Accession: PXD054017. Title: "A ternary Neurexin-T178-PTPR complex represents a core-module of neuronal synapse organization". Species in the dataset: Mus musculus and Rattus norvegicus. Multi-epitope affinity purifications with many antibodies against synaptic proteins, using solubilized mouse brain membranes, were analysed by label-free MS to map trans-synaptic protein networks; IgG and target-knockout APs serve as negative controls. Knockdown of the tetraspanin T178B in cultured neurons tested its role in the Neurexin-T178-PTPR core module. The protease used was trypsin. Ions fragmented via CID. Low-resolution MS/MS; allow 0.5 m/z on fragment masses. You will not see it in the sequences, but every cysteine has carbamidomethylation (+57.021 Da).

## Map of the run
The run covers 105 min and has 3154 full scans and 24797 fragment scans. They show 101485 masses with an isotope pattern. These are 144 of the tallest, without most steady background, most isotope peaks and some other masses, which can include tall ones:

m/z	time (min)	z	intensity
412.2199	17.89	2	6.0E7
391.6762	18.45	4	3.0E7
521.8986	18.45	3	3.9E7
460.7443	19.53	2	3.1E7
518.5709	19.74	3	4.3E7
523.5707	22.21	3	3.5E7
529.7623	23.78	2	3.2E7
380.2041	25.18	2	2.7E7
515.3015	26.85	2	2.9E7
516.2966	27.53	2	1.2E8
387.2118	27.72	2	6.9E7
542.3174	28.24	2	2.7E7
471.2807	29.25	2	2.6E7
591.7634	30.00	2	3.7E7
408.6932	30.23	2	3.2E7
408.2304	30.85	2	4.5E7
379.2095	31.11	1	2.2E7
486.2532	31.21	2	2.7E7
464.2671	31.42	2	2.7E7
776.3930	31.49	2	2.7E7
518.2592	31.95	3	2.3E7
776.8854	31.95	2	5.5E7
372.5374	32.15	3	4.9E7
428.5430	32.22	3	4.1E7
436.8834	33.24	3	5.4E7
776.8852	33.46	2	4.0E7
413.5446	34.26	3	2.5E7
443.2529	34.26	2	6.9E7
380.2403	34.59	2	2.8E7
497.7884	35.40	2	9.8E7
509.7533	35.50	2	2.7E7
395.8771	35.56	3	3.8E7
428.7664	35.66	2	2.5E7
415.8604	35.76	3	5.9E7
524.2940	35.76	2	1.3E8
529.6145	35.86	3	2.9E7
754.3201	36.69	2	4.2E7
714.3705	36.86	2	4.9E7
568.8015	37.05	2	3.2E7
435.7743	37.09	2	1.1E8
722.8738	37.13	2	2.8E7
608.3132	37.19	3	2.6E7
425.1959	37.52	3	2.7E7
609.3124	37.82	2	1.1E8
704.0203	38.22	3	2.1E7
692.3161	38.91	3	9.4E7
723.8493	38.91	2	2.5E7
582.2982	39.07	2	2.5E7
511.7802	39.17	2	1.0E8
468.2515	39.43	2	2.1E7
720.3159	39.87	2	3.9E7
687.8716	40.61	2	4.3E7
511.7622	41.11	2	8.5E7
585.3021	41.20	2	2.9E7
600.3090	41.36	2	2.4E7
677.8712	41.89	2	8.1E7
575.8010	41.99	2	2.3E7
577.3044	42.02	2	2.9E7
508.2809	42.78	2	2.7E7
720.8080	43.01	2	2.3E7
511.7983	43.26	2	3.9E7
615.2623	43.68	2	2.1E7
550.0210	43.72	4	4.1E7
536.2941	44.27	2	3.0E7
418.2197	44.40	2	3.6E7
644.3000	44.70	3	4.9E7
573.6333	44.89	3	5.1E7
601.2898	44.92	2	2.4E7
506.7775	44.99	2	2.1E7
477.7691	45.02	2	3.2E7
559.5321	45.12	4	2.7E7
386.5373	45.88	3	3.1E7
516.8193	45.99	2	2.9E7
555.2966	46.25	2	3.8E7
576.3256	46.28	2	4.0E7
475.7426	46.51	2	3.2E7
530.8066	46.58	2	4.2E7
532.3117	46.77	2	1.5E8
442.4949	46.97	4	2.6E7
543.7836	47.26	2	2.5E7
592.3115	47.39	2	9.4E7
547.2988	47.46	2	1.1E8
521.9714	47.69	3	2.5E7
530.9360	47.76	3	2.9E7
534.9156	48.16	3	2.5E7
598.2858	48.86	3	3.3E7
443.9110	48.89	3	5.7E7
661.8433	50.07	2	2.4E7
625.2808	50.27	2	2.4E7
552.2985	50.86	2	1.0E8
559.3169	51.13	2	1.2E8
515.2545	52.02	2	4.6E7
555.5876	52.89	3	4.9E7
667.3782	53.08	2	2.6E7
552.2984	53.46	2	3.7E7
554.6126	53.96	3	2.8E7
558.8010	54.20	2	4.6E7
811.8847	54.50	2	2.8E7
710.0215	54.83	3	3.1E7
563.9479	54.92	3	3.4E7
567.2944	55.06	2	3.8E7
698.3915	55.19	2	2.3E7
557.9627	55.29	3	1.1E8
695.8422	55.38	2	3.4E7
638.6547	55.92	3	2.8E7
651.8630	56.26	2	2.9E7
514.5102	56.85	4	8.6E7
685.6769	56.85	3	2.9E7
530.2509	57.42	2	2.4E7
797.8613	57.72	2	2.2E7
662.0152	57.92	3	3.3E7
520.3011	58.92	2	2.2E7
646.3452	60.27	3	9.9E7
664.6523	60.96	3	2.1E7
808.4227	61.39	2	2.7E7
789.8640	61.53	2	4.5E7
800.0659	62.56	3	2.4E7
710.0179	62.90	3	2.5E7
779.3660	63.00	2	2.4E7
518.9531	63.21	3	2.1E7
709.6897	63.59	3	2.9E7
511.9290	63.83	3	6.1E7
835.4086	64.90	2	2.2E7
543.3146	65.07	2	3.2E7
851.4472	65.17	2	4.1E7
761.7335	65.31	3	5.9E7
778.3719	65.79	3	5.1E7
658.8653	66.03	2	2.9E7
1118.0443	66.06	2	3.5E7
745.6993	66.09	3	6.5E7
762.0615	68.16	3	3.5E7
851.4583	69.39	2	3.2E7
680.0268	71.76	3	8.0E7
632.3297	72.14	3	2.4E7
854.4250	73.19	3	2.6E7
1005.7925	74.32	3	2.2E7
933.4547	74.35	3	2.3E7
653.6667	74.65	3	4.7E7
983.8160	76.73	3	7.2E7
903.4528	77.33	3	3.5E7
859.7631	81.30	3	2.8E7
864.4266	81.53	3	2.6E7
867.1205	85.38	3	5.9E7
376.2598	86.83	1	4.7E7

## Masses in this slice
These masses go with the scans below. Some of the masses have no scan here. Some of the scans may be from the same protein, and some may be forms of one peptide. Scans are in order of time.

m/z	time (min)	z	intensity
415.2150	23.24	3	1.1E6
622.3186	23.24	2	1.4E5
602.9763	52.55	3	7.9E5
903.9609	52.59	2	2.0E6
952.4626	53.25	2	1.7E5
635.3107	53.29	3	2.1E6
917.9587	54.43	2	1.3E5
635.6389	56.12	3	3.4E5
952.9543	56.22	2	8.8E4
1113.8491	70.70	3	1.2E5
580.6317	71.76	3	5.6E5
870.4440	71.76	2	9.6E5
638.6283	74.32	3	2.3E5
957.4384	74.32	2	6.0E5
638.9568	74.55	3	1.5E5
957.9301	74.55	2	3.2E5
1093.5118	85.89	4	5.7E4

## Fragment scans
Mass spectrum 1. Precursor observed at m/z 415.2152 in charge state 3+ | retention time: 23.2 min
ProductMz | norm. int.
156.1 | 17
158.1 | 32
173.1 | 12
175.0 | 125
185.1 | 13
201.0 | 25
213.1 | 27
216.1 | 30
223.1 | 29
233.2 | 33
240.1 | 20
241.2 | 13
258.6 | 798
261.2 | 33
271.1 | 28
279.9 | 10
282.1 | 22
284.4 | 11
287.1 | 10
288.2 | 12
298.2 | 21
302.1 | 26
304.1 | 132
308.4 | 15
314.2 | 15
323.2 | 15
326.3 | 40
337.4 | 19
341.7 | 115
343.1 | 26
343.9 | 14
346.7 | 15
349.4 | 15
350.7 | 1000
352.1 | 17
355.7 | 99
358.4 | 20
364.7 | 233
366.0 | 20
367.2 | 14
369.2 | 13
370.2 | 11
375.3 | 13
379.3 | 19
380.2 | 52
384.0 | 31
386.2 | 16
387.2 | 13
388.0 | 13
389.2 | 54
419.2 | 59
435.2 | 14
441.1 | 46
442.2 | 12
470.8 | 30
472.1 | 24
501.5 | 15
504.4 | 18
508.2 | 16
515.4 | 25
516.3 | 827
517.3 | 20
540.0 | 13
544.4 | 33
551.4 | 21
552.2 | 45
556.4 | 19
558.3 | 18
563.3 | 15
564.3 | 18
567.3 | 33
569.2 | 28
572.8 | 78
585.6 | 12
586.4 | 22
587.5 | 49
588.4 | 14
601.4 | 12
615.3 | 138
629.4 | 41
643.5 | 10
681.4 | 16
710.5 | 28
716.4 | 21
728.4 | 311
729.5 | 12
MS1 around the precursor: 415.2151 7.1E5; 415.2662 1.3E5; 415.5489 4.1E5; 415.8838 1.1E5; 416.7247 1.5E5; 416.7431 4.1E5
Fragment annotation:
y(1)	175.0
y(2)	304.1
y(3)	419.2
y(4)	516.3
y(4)²⁺	258.6
y(5)	629.4
y(10)²⁺	544.4
y(11)²⁺	572.8
b(7)	615.3
b(8)	728.4
b(8)²⁺	364.7
b(10)²⁺	470.8
y(1)-NH3	158.1
b(8)-H2O²⁺	355.7
y(4) iso1	517.3
b(8) iso1	729.5
Best candidate: VGTKGDGIPDER
Estimated probability: 99%
Protein: Transient receptor potential cation channel subfamily V member 2 (Trpv2, Q9WTR1)

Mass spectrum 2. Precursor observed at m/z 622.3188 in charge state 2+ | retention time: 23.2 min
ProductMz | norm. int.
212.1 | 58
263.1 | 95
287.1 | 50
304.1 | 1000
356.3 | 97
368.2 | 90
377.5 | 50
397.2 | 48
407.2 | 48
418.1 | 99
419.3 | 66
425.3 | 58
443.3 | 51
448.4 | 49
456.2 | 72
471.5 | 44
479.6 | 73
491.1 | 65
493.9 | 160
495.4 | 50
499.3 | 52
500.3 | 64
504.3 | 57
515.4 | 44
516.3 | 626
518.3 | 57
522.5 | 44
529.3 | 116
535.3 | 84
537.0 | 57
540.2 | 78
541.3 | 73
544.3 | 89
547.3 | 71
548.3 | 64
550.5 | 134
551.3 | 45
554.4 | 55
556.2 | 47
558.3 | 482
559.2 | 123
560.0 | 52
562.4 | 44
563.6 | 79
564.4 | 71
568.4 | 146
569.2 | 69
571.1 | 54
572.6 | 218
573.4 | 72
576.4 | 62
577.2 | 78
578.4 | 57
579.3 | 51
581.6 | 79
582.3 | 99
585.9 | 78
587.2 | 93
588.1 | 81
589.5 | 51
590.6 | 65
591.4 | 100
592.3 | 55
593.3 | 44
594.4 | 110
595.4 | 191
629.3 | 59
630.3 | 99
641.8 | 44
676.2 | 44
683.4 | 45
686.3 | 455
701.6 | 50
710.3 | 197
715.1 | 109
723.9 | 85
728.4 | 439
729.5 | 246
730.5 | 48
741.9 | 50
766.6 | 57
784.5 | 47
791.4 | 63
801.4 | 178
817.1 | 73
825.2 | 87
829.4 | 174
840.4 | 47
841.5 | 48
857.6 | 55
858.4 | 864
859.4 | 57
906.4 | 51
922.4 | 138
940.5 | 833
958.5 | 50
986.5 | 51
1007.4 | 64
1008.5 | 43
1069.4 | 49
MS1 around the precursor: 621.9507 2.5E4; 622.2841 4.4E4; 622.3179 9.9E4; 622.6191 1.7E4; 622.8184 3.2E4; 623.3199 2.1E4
The same neutral mass as scan 1, at another charge and at about the same time. Recurring here: scan 1's b(8), y(2), y(4), y(5) and y(10)²⁺.
Fragment annotation:
y(2)	304.1
y(4)	516.3
y(5)	629.3
y(6)	686.3
y(7)	801.4
y(8)	858.4
y(9)	986.5
y(9)²⁺	493.9
y(10)²⁺	544.3
b(5)	443.3
b(6)	558.3
b(8)	728.4
b(10)	940.5
y(2)-NH3	287.1
y(8)-H2O	840.4
b(4)-H2O	368.2
b(5)-H2O	425.3
b(6)-H2O	540.2
b(8)-H2O	710.3
b(10)-H2O	922.4
b(11)²⁺ or y(10)-H2O²⁺	535.3
b(6) iso1	559.2
b(8) iso1	729.5
y(8) iso1	859.4
Best candidate: VGTKGDGIPDER
Estimated probability: 99%
Protein: Transient receptor potential cation channel subfamily V member 2 (Trpv2, Q9WTR1)

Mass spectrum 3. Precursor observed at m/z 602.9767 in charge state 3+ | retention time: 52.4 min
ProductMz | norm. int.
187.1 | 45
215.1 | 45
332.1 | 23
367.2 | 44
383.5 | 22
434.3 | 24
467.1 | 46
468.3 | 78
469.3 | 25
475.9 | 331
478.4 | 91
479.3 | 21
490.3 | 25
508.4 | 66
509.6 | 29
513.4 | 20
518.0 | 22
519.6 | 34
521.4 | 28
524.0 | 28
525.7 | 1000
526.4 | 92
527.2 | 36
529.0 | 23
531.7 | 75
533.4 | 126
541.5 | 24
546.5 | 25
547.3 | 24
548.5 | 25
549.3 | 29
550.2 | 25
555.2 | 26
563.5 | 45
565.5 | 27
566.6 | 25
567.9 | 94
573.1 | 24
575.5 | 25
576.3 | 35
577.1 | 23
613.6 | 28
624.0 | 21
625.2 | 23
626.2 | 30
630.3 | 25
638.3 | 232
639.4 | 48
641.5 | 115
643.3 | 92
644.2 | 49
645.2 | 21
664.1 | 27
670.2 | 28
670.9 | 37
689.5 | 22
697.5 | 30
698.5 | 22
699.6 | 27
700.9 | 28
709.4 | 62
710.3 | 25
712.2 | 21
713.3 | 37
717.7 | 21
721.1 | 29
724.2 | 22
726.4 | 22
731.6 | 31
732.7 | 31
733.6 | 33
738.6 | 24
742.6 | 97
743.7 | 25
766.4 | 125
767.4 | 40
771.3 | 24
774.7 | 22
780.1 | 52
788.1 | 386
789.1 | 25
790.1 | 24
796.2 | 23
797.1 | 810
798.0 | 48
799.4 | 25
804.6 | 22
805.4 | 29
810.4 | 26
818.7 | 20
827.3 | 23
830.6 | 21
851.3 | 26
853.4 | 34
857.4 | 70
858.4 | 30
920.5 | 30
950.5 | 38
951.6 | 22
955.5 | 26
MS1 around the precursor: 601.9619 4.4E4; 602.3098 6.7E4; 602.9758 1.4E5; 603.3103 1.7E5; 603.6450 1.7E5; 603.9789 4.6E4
Fragment annotation:
y(3)	367.2
y(4)	468.3
y(6)	638.3
y(7)	709.4
y(8)	766.4
y(10)	950.5
y(10)²⁺	475.9
y(11)²⁺	533.4
y(13)²⁺	641.5
y(16)²⁺	797.1
b(2)	215.1
b(5)	526.4
b(7)	742.6
b(8)	857.4
y(16)-H2O²⁺	788.1
y(4) iso1	469.3
b(5) iso1	527.2
y(6) iso1	639.4
y(7) iso1	710.3
b(7) iso1	743.7
y(8) iso1	767.4
b(8) iso1	858.4
y(10) iso1	951.6
Best candidate: TLPTLSEDPSGAGITGYK
Estimated probability: 99%
Protein: Transient receptor potential cation channel subfamily V member 2 (Trpv2, Q9WTR1)

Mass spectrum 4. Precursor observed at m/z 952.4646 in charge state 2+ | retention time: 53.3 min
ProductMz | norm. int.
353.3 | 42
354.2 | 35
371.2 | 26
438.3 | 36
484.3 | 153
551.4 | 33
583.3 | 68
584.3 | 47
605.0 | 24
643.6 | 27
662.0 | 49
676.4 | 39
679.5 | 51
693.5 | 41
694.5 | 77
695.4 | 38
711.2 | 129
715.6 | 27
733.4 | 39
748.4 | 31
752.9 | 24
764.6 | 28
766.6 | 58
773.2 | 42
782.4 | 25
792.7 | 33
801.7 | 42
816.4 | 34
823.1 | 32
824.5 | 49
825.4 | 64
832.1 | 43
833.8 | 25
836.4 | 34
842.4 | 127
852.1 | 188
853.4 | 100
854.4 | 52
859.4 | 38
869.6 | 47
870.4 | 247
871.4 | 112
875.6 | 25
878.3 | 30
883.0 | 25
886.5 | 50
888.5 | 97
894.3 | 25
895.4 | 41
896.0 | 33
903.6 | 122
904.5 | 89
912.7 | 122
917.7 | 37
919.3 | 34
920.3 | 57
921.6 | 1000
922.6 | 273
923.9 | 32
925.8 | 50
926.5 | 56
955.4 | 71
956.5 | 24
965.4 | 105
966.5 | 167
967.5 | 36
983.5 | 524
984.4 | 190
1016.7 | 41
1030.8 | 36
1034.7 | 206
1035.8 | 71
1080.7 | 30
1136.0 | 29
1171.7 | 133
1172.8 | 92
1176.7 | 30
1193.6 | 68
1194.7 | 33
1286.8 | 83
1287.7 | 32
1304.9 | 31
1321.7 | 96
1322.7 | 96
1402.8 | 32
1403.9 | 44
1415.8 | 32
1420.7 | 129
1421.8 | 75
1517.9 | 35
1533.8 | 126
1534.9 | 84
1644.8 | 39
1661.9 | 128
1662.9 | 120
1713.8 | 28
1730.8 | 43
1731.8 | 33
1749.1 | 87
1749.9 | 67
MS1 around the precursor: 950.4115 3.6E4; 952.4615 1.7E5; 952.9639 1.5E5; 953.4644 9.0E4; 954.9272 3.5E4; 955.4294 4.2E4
Fragment annotation:
y(3)	371.2
y(4)	484.3
y(5)	583.3
y(7)	824.5
y(8)	921.6
y(9)	1034.7
y(10)	1171.7
y(11)	1286.8
y(12)	1415.8
y(15)²⁺	852.1
b(7)	733.4
b(8)	870.4
b(9)	983.5
b(10)	1080.7
b(11)	1193.6
b(12)	1321.7
b(13)	1420.7
b(14)	1533.8
b(15)	1661.9
b(16)	1749.1
y(3)-H2O	353.3
y(6)-NH3	694.5
y(8)-H2O	903.6
y(9)-H2O	1016.7
b(8)-NH3	853.4
b(9)-H2O	965.4
b(9)-NH3	966.5
b(15)-NH3	1644.8
a(8)	842.4
y(6)-NH3 iso1	695.4
b(8)-NH3 iso1	854.4
b(8) iso1	871.4
y(8) iso1	922.6
b(9)-NH3 iso1	967.5
b(9) iso1	984.4
y(9) iso1	1035.8
y(10) iso1	1172.8
b(11) iso1	1194.7
y(11) iso1	1287.7
b(12) iso1	1322.7
b(13) iso1	1421.8
b(14) iso1	1534.9
b(15) iso1	1662.9
b(16) iso1	1749.9
Best candidate: NSASEEDHLPLQVLQSH
Estimated probability: 99%
Protein: Transient receptor potential cation channel subfamily V member 2 (Trpv2, Q9WTR1)

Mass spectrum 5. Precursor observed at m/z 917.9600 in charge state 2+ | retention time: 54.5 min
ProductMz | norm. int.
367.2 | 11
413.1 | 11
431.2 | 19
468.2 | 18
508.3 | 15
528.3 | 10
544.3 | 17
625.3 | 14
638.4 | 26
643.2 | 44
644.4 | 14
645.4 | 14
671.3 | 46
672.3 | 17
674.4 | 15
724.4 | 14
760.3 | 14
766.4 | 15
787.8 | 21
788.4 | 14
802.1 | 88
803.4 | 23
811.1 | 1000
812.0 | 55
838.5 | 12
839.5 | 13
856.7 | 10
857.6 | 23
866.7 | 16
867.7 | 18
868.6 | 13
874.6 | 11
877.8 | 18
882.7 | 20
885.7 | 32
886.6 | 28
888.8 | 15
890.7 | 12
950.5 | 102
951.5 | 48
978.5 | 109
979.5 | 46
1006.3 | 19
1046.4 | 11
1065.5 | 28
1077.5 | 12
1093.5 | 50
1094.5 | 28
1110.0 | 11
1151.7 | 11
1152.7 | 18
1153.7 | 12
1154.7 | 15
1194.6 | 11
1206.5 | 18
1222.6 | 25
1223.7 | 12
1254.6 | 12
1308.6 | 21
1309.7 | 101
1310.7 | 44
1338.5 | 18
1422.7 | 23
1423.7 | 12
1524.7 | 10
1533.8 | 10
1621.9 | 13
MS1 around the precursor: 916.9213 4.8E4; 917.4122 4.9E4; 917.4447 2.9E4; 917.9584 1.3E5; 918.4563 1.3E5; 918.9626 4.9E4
Relative to scan 3, the neutral mass is about 28.00 Da heavier. Recurring here: scan 3's b(8) and y(6). Moved by the same mass, divided by the ion's charge: scan 3's y(10) to 978.5, y(16)²⁺ to 811.1.
Fragment annotation:
y(6)	638.4
y(10)	978.5
y(11)	1093.5
y(12)	1222.6
y(13)	1309.7
y(14)	1422.7
y(16)²⁺	811.1
b(8)	857.6
y(16)-H2O²⁺	802.1
y(10) iso1	979.5
y(11) iso1	1094.5
y(12) iso1	1223.7
y(13) iso1	1310.7
y(14) iso1	1423.7
Best candidate: TLPTLSEDPS(fo)GAGITGYK
Estimated probability: 85%
Next best: something unlisted [15%]
Protein: Transient receptor potential cation channel subfamily V member 2 (Trpv2, Q9WTR1)

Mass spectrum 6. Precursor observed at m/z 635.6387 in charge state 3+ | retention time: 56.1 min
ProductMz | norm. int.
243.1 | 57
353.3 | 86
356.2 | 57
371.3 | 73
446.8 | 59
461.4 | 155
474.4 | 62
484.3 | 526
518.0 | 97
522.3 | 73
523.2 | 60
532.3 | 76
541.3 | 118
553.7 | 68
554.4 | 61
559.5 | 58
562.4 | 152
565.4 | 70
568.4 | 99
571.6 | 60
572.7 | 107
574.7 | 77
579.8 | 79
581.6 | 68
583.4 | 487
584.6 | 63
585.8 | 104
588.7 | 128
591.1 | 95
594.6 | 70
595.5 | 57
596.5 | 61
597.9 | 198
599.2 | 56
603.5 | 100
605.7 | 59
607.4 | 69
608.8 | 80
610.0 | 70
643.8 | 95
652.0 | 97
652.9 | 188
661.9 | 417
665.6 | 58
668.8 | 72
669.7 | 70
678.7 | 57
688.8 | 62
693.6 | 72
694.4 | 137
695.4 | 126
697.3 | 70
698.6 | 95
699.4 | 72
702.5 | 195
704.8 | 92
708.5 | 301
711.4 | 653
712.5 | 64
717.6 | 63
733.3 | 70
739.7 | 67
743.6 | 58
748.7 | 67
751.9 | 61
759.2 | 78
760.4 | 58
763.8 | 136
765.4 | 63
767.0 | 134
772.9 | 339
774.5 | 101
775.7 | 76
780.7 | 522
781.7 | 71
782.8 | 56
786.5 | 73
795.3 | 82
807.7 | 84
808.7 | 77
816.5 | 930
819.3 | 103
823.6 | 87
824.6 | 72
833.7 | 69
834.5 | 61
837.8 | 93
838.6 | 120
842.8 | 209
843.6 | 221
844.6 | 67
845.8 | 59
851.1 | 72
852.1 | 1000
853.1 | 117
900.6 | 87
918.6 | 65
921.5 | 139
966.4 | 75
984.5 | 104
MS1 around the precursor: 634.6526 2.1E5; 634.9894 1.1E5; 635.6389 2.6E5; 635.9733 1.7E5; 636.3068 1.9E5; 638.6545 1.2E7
Compared with scan 4, this peptide measures about 0.98 Da heavier. Shared peaks include that scan's y(3), y(4), y(5), y(8) and y(15)²⁺.
Fragment annotation:
y(2)	243.1
y(3)	371.3
y(4)	484.3
y(5)	583.4
y(6)	711.4
y(8)	921.5
y(8)²⁺	461.4
y(9)²⁺	518.0
y(11)²⁺	643.8
y(12)²⁺	708.5
y(13)²⁺	772.9
y(14)²⁺	816.5
y(15)²⁺	852.1
b(9)	984.5
b(10)²⁺	541.3
b(11)²⁺	597.9
b(12)²⁺	661.9
y(3)-H2O	353.3
y(6)-NH3	694.4
b(12)-H2O²⁺	652.9
b(13)-H2O²⁺	702.5
y(5) iso1	584.6
y(6) iso1	712.5
Best candidate: N(deam)SASEEDHLPLQVLQSH
Estimated probability: 98%
Protein: Transient receptor potential cation channel subfamily V member 2 (Trpv2, Q9WTR1)

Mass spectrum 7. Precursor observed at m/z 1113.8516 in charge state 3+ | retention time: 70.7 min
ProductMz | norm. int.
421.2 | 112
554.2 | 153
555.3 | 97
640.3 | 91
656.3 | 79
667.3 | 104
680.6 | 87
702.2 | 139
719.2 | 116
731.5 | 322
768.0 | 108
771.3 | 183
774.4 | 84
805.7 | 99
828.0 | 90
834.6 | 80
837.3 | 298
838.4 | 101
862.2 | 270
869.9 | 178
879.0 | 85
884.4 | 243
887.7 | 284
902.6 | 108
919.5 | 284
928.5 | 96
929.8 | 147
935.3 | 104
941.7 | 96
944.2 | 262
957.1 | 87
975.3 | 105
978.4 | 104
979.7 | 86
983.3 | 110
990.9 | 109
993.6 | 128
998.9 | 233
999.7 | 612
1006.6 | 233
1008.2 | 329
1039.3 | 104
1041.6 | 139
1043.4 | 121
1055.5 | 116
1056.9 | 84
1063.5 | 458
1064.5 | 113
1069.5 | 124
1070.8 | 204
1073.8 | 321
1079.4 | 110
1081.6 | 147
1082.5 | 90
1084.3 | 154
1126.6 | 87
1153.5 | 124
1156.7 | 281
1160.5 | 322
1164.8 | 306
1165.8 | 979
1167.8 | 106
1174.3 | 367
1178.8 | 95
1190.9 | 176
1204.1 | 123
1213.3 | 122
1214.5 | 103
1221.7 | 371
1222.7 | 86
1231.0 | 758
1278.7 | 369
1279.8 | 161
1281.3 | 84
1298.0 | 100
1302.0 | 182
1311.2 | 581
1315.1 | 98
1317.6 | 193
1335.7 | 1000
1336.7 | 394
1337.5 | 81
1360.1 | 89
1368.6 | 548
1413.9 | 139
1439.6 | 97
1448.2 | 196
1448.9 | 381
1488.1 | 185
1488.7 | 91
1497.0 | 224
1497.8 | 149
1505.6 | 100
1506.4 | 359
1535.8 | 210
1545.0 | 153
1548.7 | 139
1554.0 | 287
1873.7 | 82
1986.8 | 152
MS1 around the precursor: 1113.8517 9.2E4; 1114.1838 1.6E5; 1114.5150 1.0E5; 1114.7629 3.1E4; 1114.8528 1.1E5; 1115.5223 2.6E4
Fragment annotation:
y(7)	731.5
y(9)	919.5
y(10)	1006.6
y(11)	1063.5
y(12)	1164.8
y(13)	1221.7
y(14)	1278.7
y(15)	1335.7
y(16)	1448.9
y(17)	1535.8
y(18)²⁺	837.3
y(19)²⁺	887.7
y(20)²⁺	944.2
y(21)²⁺	1008.2
y(22)²⁺	1081.6
y(24)²⁺	1174.3
y(25)²⁺	1231.0
y(26)²⁺	1311.2
y(27)²⁺	1368.6
y(28)²⁺	1448.2
y(29)²⁺	1505.6
b(22)²⁺	1167.8
b(30)²⁺	1554.0
y(6)-H2O	656.3
y(9)-NH3	902.6
b(6)-H2O	702.2
b(8)-H2O	975.3
b(10)-H2O	1160.5
b(13)-H2O	1548.7
y(11) iso1	1064.5
y(13) iso1	1222.7
y(14) iso1	1279.8
y(15) iso1	1336.7
Best candidate: EAES(fo)CDCLQGFQLTHSLGGGTGSGMGTLLISK
Estimated probability: 85%
Next best: something unlisted [15%]
Protein: Tubulin beta-4B chain (Tubb4b, P68372) (or a close relative)

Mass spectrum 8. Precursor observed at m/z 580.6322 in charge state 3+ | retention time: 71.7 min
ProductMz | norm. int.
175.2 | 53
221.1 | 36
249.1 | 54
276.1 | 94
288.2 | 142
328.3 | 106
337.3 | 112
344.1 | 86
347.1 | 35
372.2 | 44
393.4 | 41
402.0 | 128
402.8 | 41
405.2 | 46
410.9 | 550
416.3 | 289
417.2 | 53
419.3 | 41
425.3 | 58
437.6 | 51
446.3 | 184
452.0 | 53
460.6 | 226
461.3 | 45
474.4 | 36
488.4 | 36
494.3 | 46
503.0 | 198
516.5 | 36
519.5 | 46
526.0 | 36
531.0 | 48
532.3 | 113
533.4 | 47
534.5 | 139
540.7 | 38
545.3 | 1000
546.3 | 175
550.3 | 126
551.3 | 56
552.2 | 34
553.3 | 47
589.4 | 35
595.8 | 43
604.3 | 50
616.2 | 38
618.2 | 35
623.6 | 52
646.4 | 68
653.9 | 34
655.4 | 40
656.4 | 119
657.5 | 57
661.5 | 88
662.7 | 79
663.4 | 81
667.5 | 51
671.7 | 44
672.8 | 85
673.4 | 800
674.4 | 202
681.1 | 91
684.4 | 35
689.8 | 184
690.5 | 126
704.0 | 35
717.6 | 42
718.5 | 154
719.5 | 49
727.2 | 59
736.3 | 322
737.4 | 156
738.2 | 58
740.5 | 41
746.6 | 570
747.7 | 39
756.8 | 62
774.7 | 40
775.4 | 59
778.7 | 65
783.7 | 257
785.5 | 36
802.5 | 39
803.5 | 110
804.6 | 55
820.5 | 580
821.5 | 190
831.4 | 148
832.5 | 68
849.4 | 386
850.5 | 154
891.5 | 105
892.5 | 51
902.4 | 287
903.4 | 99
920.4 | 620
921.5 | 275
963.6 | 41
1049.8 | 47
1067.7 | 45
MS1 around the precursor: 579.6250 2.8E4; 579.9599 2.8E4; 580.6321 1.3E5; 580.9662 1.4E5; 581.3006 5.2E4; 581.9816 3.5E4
Fragment annotation:
y(1)	175.2
y(2)	288.2
y(3)	416.3
y(4)	545.3
y(5)	673.4
y(5)²⁺	337.3
y(6)	820.5
y(6)²⁺	410.9
y(7)	891.5
y(7)²⁺	446.3
y(8)²⁺	503.0
y(10)²⁺	595.8
y(11)²⁺	661.5
y(12)²⁺	689.8
y(13)²⁺	746.6
b(2)	249.1
b(4)	419.3
b(5)	550.3
b(7)	736.3
b(8)	849.4
b(8)²⁺	425.3
b(9)	920.4
b(9)²⁺	460.6
b(10)	1067.7
b(10)²⁺	534.5
b(14)²⁺	783.7
y(5)-H2O	655.4
y(5)-NH3	656.4
y(6)-NH3	803.5
b(3)-H2O	344.1
b(5)-H2O	532.3
b(8)-H2O	831.4
b(9)-H2O	902.4
y(3) iso1	417.2
b(5)-H2O iso1	533.4
y(4) iso1	546.3
b(5) iso1	551.3
y(5)-NH3 iso1	657.5
y(5) iso1	674.4
b(7) iso1	737.4
y(6)-NH3 iso1	804.6
y(6) iso1	821.5
b(8)-H2O iso1	832.5
b(8) iso1	850.5
y(7) iso1	892.5
b(9)-H2O iso1	903.4
b(9) iso1	921.5
Best candidate: FTIGMGELAFQEQLR
Estimated probability: 99%
Protein: Transient receptor potential cation channel subfamily V member 2 (Trpv2, Q9WTR1)

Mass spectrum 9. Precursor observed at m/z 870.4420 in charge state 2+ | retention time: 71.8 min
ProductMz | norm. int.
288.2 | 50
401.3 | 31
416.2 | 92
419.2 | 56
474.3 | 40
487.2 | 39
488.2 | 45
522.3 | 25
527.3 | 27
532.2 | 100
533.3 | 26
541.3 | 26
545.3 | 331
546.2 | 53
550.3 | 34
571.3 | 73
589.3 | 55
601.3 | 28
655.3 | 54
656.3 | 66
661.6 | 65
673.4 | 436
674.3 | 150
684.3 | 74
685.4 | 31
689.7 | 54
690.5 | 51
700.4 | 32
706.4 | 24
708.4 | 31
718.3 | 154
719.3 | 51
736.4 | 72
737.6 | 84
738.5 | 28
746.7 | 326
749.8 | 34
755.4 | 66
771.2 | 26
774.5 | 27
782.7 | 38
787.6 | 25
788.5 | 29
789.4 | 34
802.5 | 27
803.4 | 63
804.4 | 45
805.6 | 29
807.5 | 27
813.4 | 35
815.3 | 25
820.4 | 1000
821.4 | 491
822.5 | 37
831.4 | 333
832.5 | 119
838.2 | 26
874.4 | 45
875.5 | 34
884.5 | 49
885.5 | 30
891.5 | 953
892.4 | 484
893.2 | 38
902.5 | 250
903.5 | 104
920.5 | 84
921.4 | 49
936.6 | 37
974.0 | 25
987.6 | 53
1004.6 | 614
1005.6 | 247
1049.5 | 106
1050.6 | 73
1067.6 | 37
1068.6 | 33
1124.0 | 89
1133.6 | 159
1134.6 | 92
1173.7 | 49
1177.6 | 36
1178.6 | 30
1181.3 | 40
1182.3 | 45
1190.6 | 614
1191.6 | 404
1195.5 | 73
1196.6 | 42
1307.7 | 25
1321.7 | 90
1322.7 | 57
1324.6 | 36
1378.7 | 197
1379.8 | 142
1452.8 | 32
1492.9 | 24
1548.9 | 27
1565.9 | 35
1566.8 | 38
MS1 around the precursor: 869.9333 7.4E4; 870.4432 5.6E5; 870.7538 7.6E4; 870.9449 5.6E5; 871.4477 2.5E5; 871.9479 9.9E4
Same neutral mass as scan 8, in a different charge state and at about the same time. Recurring here: that scan's b(10), y(2), y(3), y(4), y(5), y(6), y(7) and y(13)²⁺.
Fragment annotation:
y(2)	288.2
y(3)	416.2
y(4)	545.3
y(5)	673.4
y(6)	820.4
y(7)	891.5
y(8)	1004.6
y(9)	1133.6
y(10)	1190.6
y(11)	1321.7
y(12)	1378.7
y(13)²⁺	746.7
b(4)	419.2
b(5)	550.3
b(7)	736.4
b(9)	920.5
b(10)	1067.6
b(11)	1195.5
b(12)	1324.6
b(13)	1452.8
b(14)	1565.9
y(4)-H2O	527.3
y(5)-H2O	655.3
y(5)-NH3	656.3
y(6)-NH3	803.4
y(8)-NH3	987.6
y(10)-NH3	1173.7
y(13)-H2O²⁺	737.6
b(4)-H2O	401.3
b(5)-H2O	532.2
b(6)-H2O	589.3
b(7)-H2O	718.3
b(8)-H2O	831.4
b(9)-H2O	902.5
b(10)-H2O	1049.5
b(11)-H2O	1177.6
b(12)-NH3	1307.7
a(5)	522.3
b(5)-H2O iso1	533.3
y(4) iso1	546.2
y(5) iso1	674.3
b(7)-H2O iso1	719.3
y(6) iso1	821.4
b(8)-H2O iso1	832.5
y(7) iso1	892.4
b(9)-H2O iso1	903.5
b(9) iso1	921.4
y(8) iso1	1005.6
b(10)-H2O iso1	1050.6
y(9) iso1	1134.6
y(10) iso1	1191.6
b(11) iso1	1196.6
y(11) iso1	1322.7
y(12) iso1	1379.8
b(14) iso1	1566.8
Best candidate: FTIGMGELAFQEQLR
Estimated probability: 99%
Protein: Transient receptor potential cation channel subfamily V member 2 (Trpv2, Q9WTR1)

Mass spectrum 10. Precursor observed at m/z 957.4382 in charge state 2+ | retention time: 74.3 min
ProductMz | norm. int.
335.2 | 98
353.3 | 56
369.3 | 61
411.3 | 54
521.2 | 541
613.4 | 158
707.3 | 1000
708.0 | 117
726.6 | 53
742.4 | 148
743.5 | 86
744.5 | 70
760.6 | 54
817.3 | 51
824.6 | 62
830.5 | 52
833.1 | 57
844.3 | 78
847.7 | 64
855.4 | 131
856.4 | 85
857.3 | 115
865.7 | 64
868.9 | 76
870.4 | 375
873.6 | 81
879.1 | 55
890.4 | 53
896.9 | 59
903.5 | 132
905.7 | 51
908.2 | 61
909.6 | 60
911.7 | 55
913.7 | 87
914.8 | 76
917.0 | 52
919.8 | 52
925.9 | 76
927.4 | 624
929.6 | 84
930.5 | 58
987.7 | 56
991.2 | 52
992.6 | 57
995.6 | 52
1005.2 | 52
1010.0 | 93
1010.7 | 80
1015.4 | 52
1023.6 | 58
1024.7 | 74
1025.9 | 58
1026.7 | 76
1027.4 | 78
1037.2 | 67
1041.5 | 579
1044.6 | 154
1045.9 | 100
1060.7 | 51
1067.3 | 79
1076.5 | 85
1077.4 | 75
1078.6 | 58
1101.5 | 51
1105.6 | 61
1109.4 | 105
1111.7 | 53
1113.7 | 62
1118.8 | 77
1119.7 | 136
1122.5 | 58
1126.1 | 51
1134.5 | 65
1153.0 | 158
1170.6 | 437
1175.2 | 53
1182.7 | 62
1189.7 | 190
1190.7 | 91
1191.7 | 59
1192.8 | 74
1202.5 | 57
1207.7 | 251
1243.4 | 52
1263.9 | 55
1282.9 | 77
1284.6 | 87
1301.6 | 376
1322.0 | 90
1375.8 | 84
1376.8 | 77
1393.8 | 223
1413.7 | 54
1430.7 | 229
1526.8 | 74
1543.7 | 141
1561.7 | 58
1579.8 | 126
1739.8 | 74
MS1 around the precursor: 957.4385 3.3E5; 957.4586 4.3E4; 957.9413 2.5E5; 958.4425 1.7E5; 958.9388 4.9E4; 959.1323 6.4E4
Fragment annotation:
y(2)	335.2
y(3)	521.2
y(4)	707.3
y(5)	870.4
y(6)	927.4
y(7)	1041.5
y(8)	1170.6
y(9)	1301.6
y(10)	1430.7
y(11)	1543.7
b(6)	613.4
b(8)	873.6
b(9)	987.7
b(10)	1044.6
b(11)	1207.7
b(12)	1393.8
b(13)	1579.8
b(14)	1739.8
y(9)-NH3	1284.6
y(10)-NH3	1413.7
y(11)-NH3	1526.8
b(4)-H2O	353.3
b(10)-H2O	1026.7
b(10)-NH3	1027.4
b(11)-H2O	1189.7
b(12)-H2O	1375.8
b(13)-H2O	1561.7
b(11)-H2O iso1	1190.7
b(12)-H2O iso1	1376.8
Best candidate: AISVLEMENGYWWCR
Estimated probability: 99%
Protein: Transient receptor potential cation channel subfamily V member 2 (Trpv2, Q9WTR1)

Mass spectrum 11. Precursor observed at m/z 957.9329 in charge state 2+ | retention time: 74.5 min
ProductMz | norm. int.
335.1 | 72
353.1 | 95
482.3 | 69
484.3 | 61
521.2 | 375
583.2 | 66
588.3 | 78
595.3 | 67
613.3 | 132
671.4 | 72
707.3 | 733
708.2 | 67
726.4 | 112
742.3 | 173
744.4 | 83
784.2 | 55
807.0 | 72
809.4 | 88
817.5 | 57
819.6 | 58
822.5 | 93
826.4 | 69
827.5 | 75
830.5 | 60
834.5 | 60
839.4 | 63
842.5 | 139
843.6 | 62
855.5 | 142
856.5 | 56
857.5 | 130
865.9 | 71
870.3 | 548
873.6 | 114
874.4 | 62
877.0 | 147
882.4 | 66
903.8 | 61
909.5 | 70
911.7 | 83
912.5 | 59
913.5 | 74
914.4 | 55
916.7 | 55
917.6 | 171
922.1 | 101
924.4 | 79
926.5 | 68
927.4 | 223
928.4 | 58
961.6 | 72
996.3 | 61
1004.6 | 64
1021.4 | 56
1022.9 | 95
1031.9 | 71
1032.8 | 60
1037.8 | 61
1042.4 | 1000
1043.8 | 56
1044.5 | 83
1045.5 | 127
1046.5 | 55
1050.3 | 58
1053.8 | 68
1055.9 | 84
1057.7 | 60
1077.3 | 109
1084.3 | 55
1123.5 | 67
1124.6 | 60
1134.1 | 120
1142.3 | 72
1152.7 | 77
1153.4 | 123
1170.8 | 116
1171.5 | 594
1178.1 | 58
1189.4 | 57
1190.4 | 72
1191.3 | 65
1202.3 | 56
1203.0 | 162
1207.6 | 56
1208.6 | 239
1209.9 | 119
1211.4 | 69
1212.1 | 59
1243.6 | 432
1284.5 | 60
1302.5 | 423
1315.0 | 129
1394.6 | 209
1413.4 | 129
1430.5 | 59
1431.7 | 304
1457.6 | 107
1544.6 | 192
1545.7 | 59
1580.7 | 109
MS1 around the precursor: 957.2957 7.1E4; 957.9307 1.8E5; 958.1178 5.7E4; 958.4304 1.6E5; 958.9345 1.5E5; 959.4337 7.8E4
Compared with scan 10, this peptide measures about 0.99 Da heavier. The peaks in common include that scan's b(6), y(2), y(3), y(4), y(5) and y(6).
Fragment annotation:
y(2)	335.1
y(3)	521.2
y(4)	707.3
y(5)	870.3
y(6)	927.4
y(7)	1042.4
y(8)	1171.5
y(9)	1302.5
y(10)	1431.7
y(11)	1544.6
y(12)²⁺	822.5
y(13)²⁺	865.9
b(5)	484.3
b(6)	613.3
b(7)	744.4
b(10)	1045.5
b(11)	1208.6
b(12)	1394.6
b(13)	1580.7
y(8)-H2O	1153.4
y(9)-H2O	1284.5
y(10)-H2O	1413.4
b(4)-H2O	353.1
b(6)-H2O	595.3
b(7)-H2O	726.4
b(8)-H2O	855.5
b(11)-H2O	1190.4
y(4) iso1	708.2
b(8)-H2O iso1	856.5
y(6) iso1	928.4
b(10) iso1	1046.5
b(11)-H2O iso1	1191.3
y(11) iso1	1545.7
Best candidate: AISVLEMEN(deam)GYWWCR
Estimated probability: 98%
Protein: Transient receptor potential cation channel subfamily V member 2 (Trpv2, Q9WTR1)

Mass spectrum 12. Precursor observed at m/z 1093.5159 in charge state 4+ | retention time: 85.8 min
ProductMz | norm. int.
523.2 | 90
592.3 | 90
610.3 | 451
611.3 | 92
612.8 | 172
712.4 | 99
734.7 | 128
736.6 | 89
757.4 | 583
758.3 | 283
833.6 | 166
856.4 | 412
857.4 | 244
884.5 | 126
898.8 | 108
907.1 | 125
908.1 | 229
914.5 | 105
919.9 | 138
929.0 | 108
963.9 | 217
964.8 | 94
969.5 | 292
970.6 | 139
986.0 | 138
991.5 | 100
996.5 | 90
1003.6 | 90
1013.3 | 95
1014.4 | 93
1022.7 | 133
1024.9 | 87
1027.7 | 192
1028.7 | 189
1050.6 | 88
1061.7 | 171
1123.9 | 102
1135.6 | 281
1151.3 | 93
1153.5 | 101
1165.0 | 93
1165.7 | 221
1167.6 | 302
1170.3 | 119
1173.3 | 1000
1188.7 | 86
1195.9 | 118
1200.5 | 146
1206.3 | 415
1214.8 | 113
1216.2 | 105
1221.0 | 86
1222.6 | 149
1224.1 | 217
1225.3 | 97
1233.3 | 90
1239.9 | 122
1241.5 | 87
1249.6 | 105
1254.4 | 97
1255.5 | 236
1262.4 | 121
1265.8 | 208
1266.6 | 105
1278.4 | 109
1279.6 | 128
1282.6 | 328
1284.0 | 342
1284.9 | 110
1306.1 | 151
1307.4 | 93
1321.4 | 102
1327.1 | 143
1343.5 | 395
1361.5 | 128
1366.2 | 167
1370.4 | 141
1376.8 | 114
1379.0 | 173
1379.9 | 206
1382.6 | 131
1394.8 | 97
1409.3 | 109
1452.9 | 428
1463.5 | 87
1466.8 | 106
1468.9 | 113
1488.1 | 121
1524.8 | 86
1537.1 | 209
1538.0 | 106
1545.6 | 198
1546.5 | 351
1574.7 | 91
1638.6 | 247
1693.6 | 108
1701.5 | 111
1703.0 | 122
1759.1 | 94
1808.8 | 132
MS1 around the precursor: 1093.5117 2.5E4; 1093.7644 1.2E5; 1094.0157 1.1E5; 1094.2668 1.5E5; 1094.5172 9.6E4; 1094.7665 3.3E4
Fragment annotation:
y(4)	523.2
y(5)	610.3
y(6)	757.4
y(7)	856.4
y(8)	969.5
y(11)	1282.6
y(13)	1468.9
y(16)²⁺	908.1
b(10)	1135.6
b(15)²⁺	833.6
b(16)²⁺	907.1
b(20)²⁺	1165.0
b(23)²⁺	1343.5
y(5)-H2O	592.3
y(5) iso1	611.3
y(6) iso1	758.3
y(7) iso1	857.4
y(8) iso1	970.6
Best candidate: NIDSNPYDTDKMAAEFIQQFNNQAFSVGQQLVFSFNDK
Estimated probability: 99%
Protein: Vesicle-fusing ATPase (Nsf, P46460)

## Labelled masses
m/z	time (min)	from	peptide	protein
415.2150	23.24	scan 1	VGTKGDGIPDER	Trpv2
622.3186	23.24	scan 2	VGTKGDGIPDER	Trpv2
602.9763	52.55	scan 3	TLPTLSEDPSGAGITGYK	Trpv2
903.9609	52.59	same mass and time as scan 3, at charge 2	TLPTLSEDPSGAGITGYK	Trpv2
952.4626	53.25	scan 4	NSASEEDHLPLQVLQSH	Trpv2
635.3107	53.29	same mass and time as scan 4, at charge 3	NSASEEDHLPLQVLQSH	Trpv2
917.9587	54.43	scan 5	TLPTLSEDPS(fo)GAGITGYK	Trpv2
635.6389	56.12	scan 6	N(deam)SASEEDHLPLQVLQSH	Trpv2
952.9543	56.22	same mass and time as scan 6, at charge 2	N(deam)SASEEDHLPLQVLQSH	Trpv2
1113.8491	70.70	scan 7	EAES(fo)CDCLQGFQLTHSLGGGTGSGMGTLLISK	Tubb4b (or a close relative)
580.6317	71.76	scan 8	FTIGMGELAFQEQLR	Trpv2
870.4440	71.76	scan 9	FTIGMGELAFQEQLR	Trpv2
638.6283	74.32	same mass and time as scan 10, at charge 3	AISVLEMENGYWWCR	Trpv2
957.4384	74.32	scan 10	AISVLEMENGYWWCR	Trpv2
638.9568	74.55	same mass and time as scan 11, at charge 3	AISVLEMEN(deam)GYWWCR	Trpv2
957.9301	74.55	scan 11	AISVLEMEN(deam)GYWWCR	Trpv2
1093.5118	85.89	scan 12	NIDSNPYDTDKMAAEFIQQFNNQAFSVGQQLVFSFNDK	Nsf

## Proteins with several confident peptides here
- Scans 1, 2, 3, 4, 5, 6, 8, 9, 10 and 11: 5 peptides of Transient receptor potential cation channel subfamily V member 2 (Trpv2, Q9WTR1). These scans cover residues 598-612, 660-674, 686-697, 713-730 and 740-756 of its 756 residues.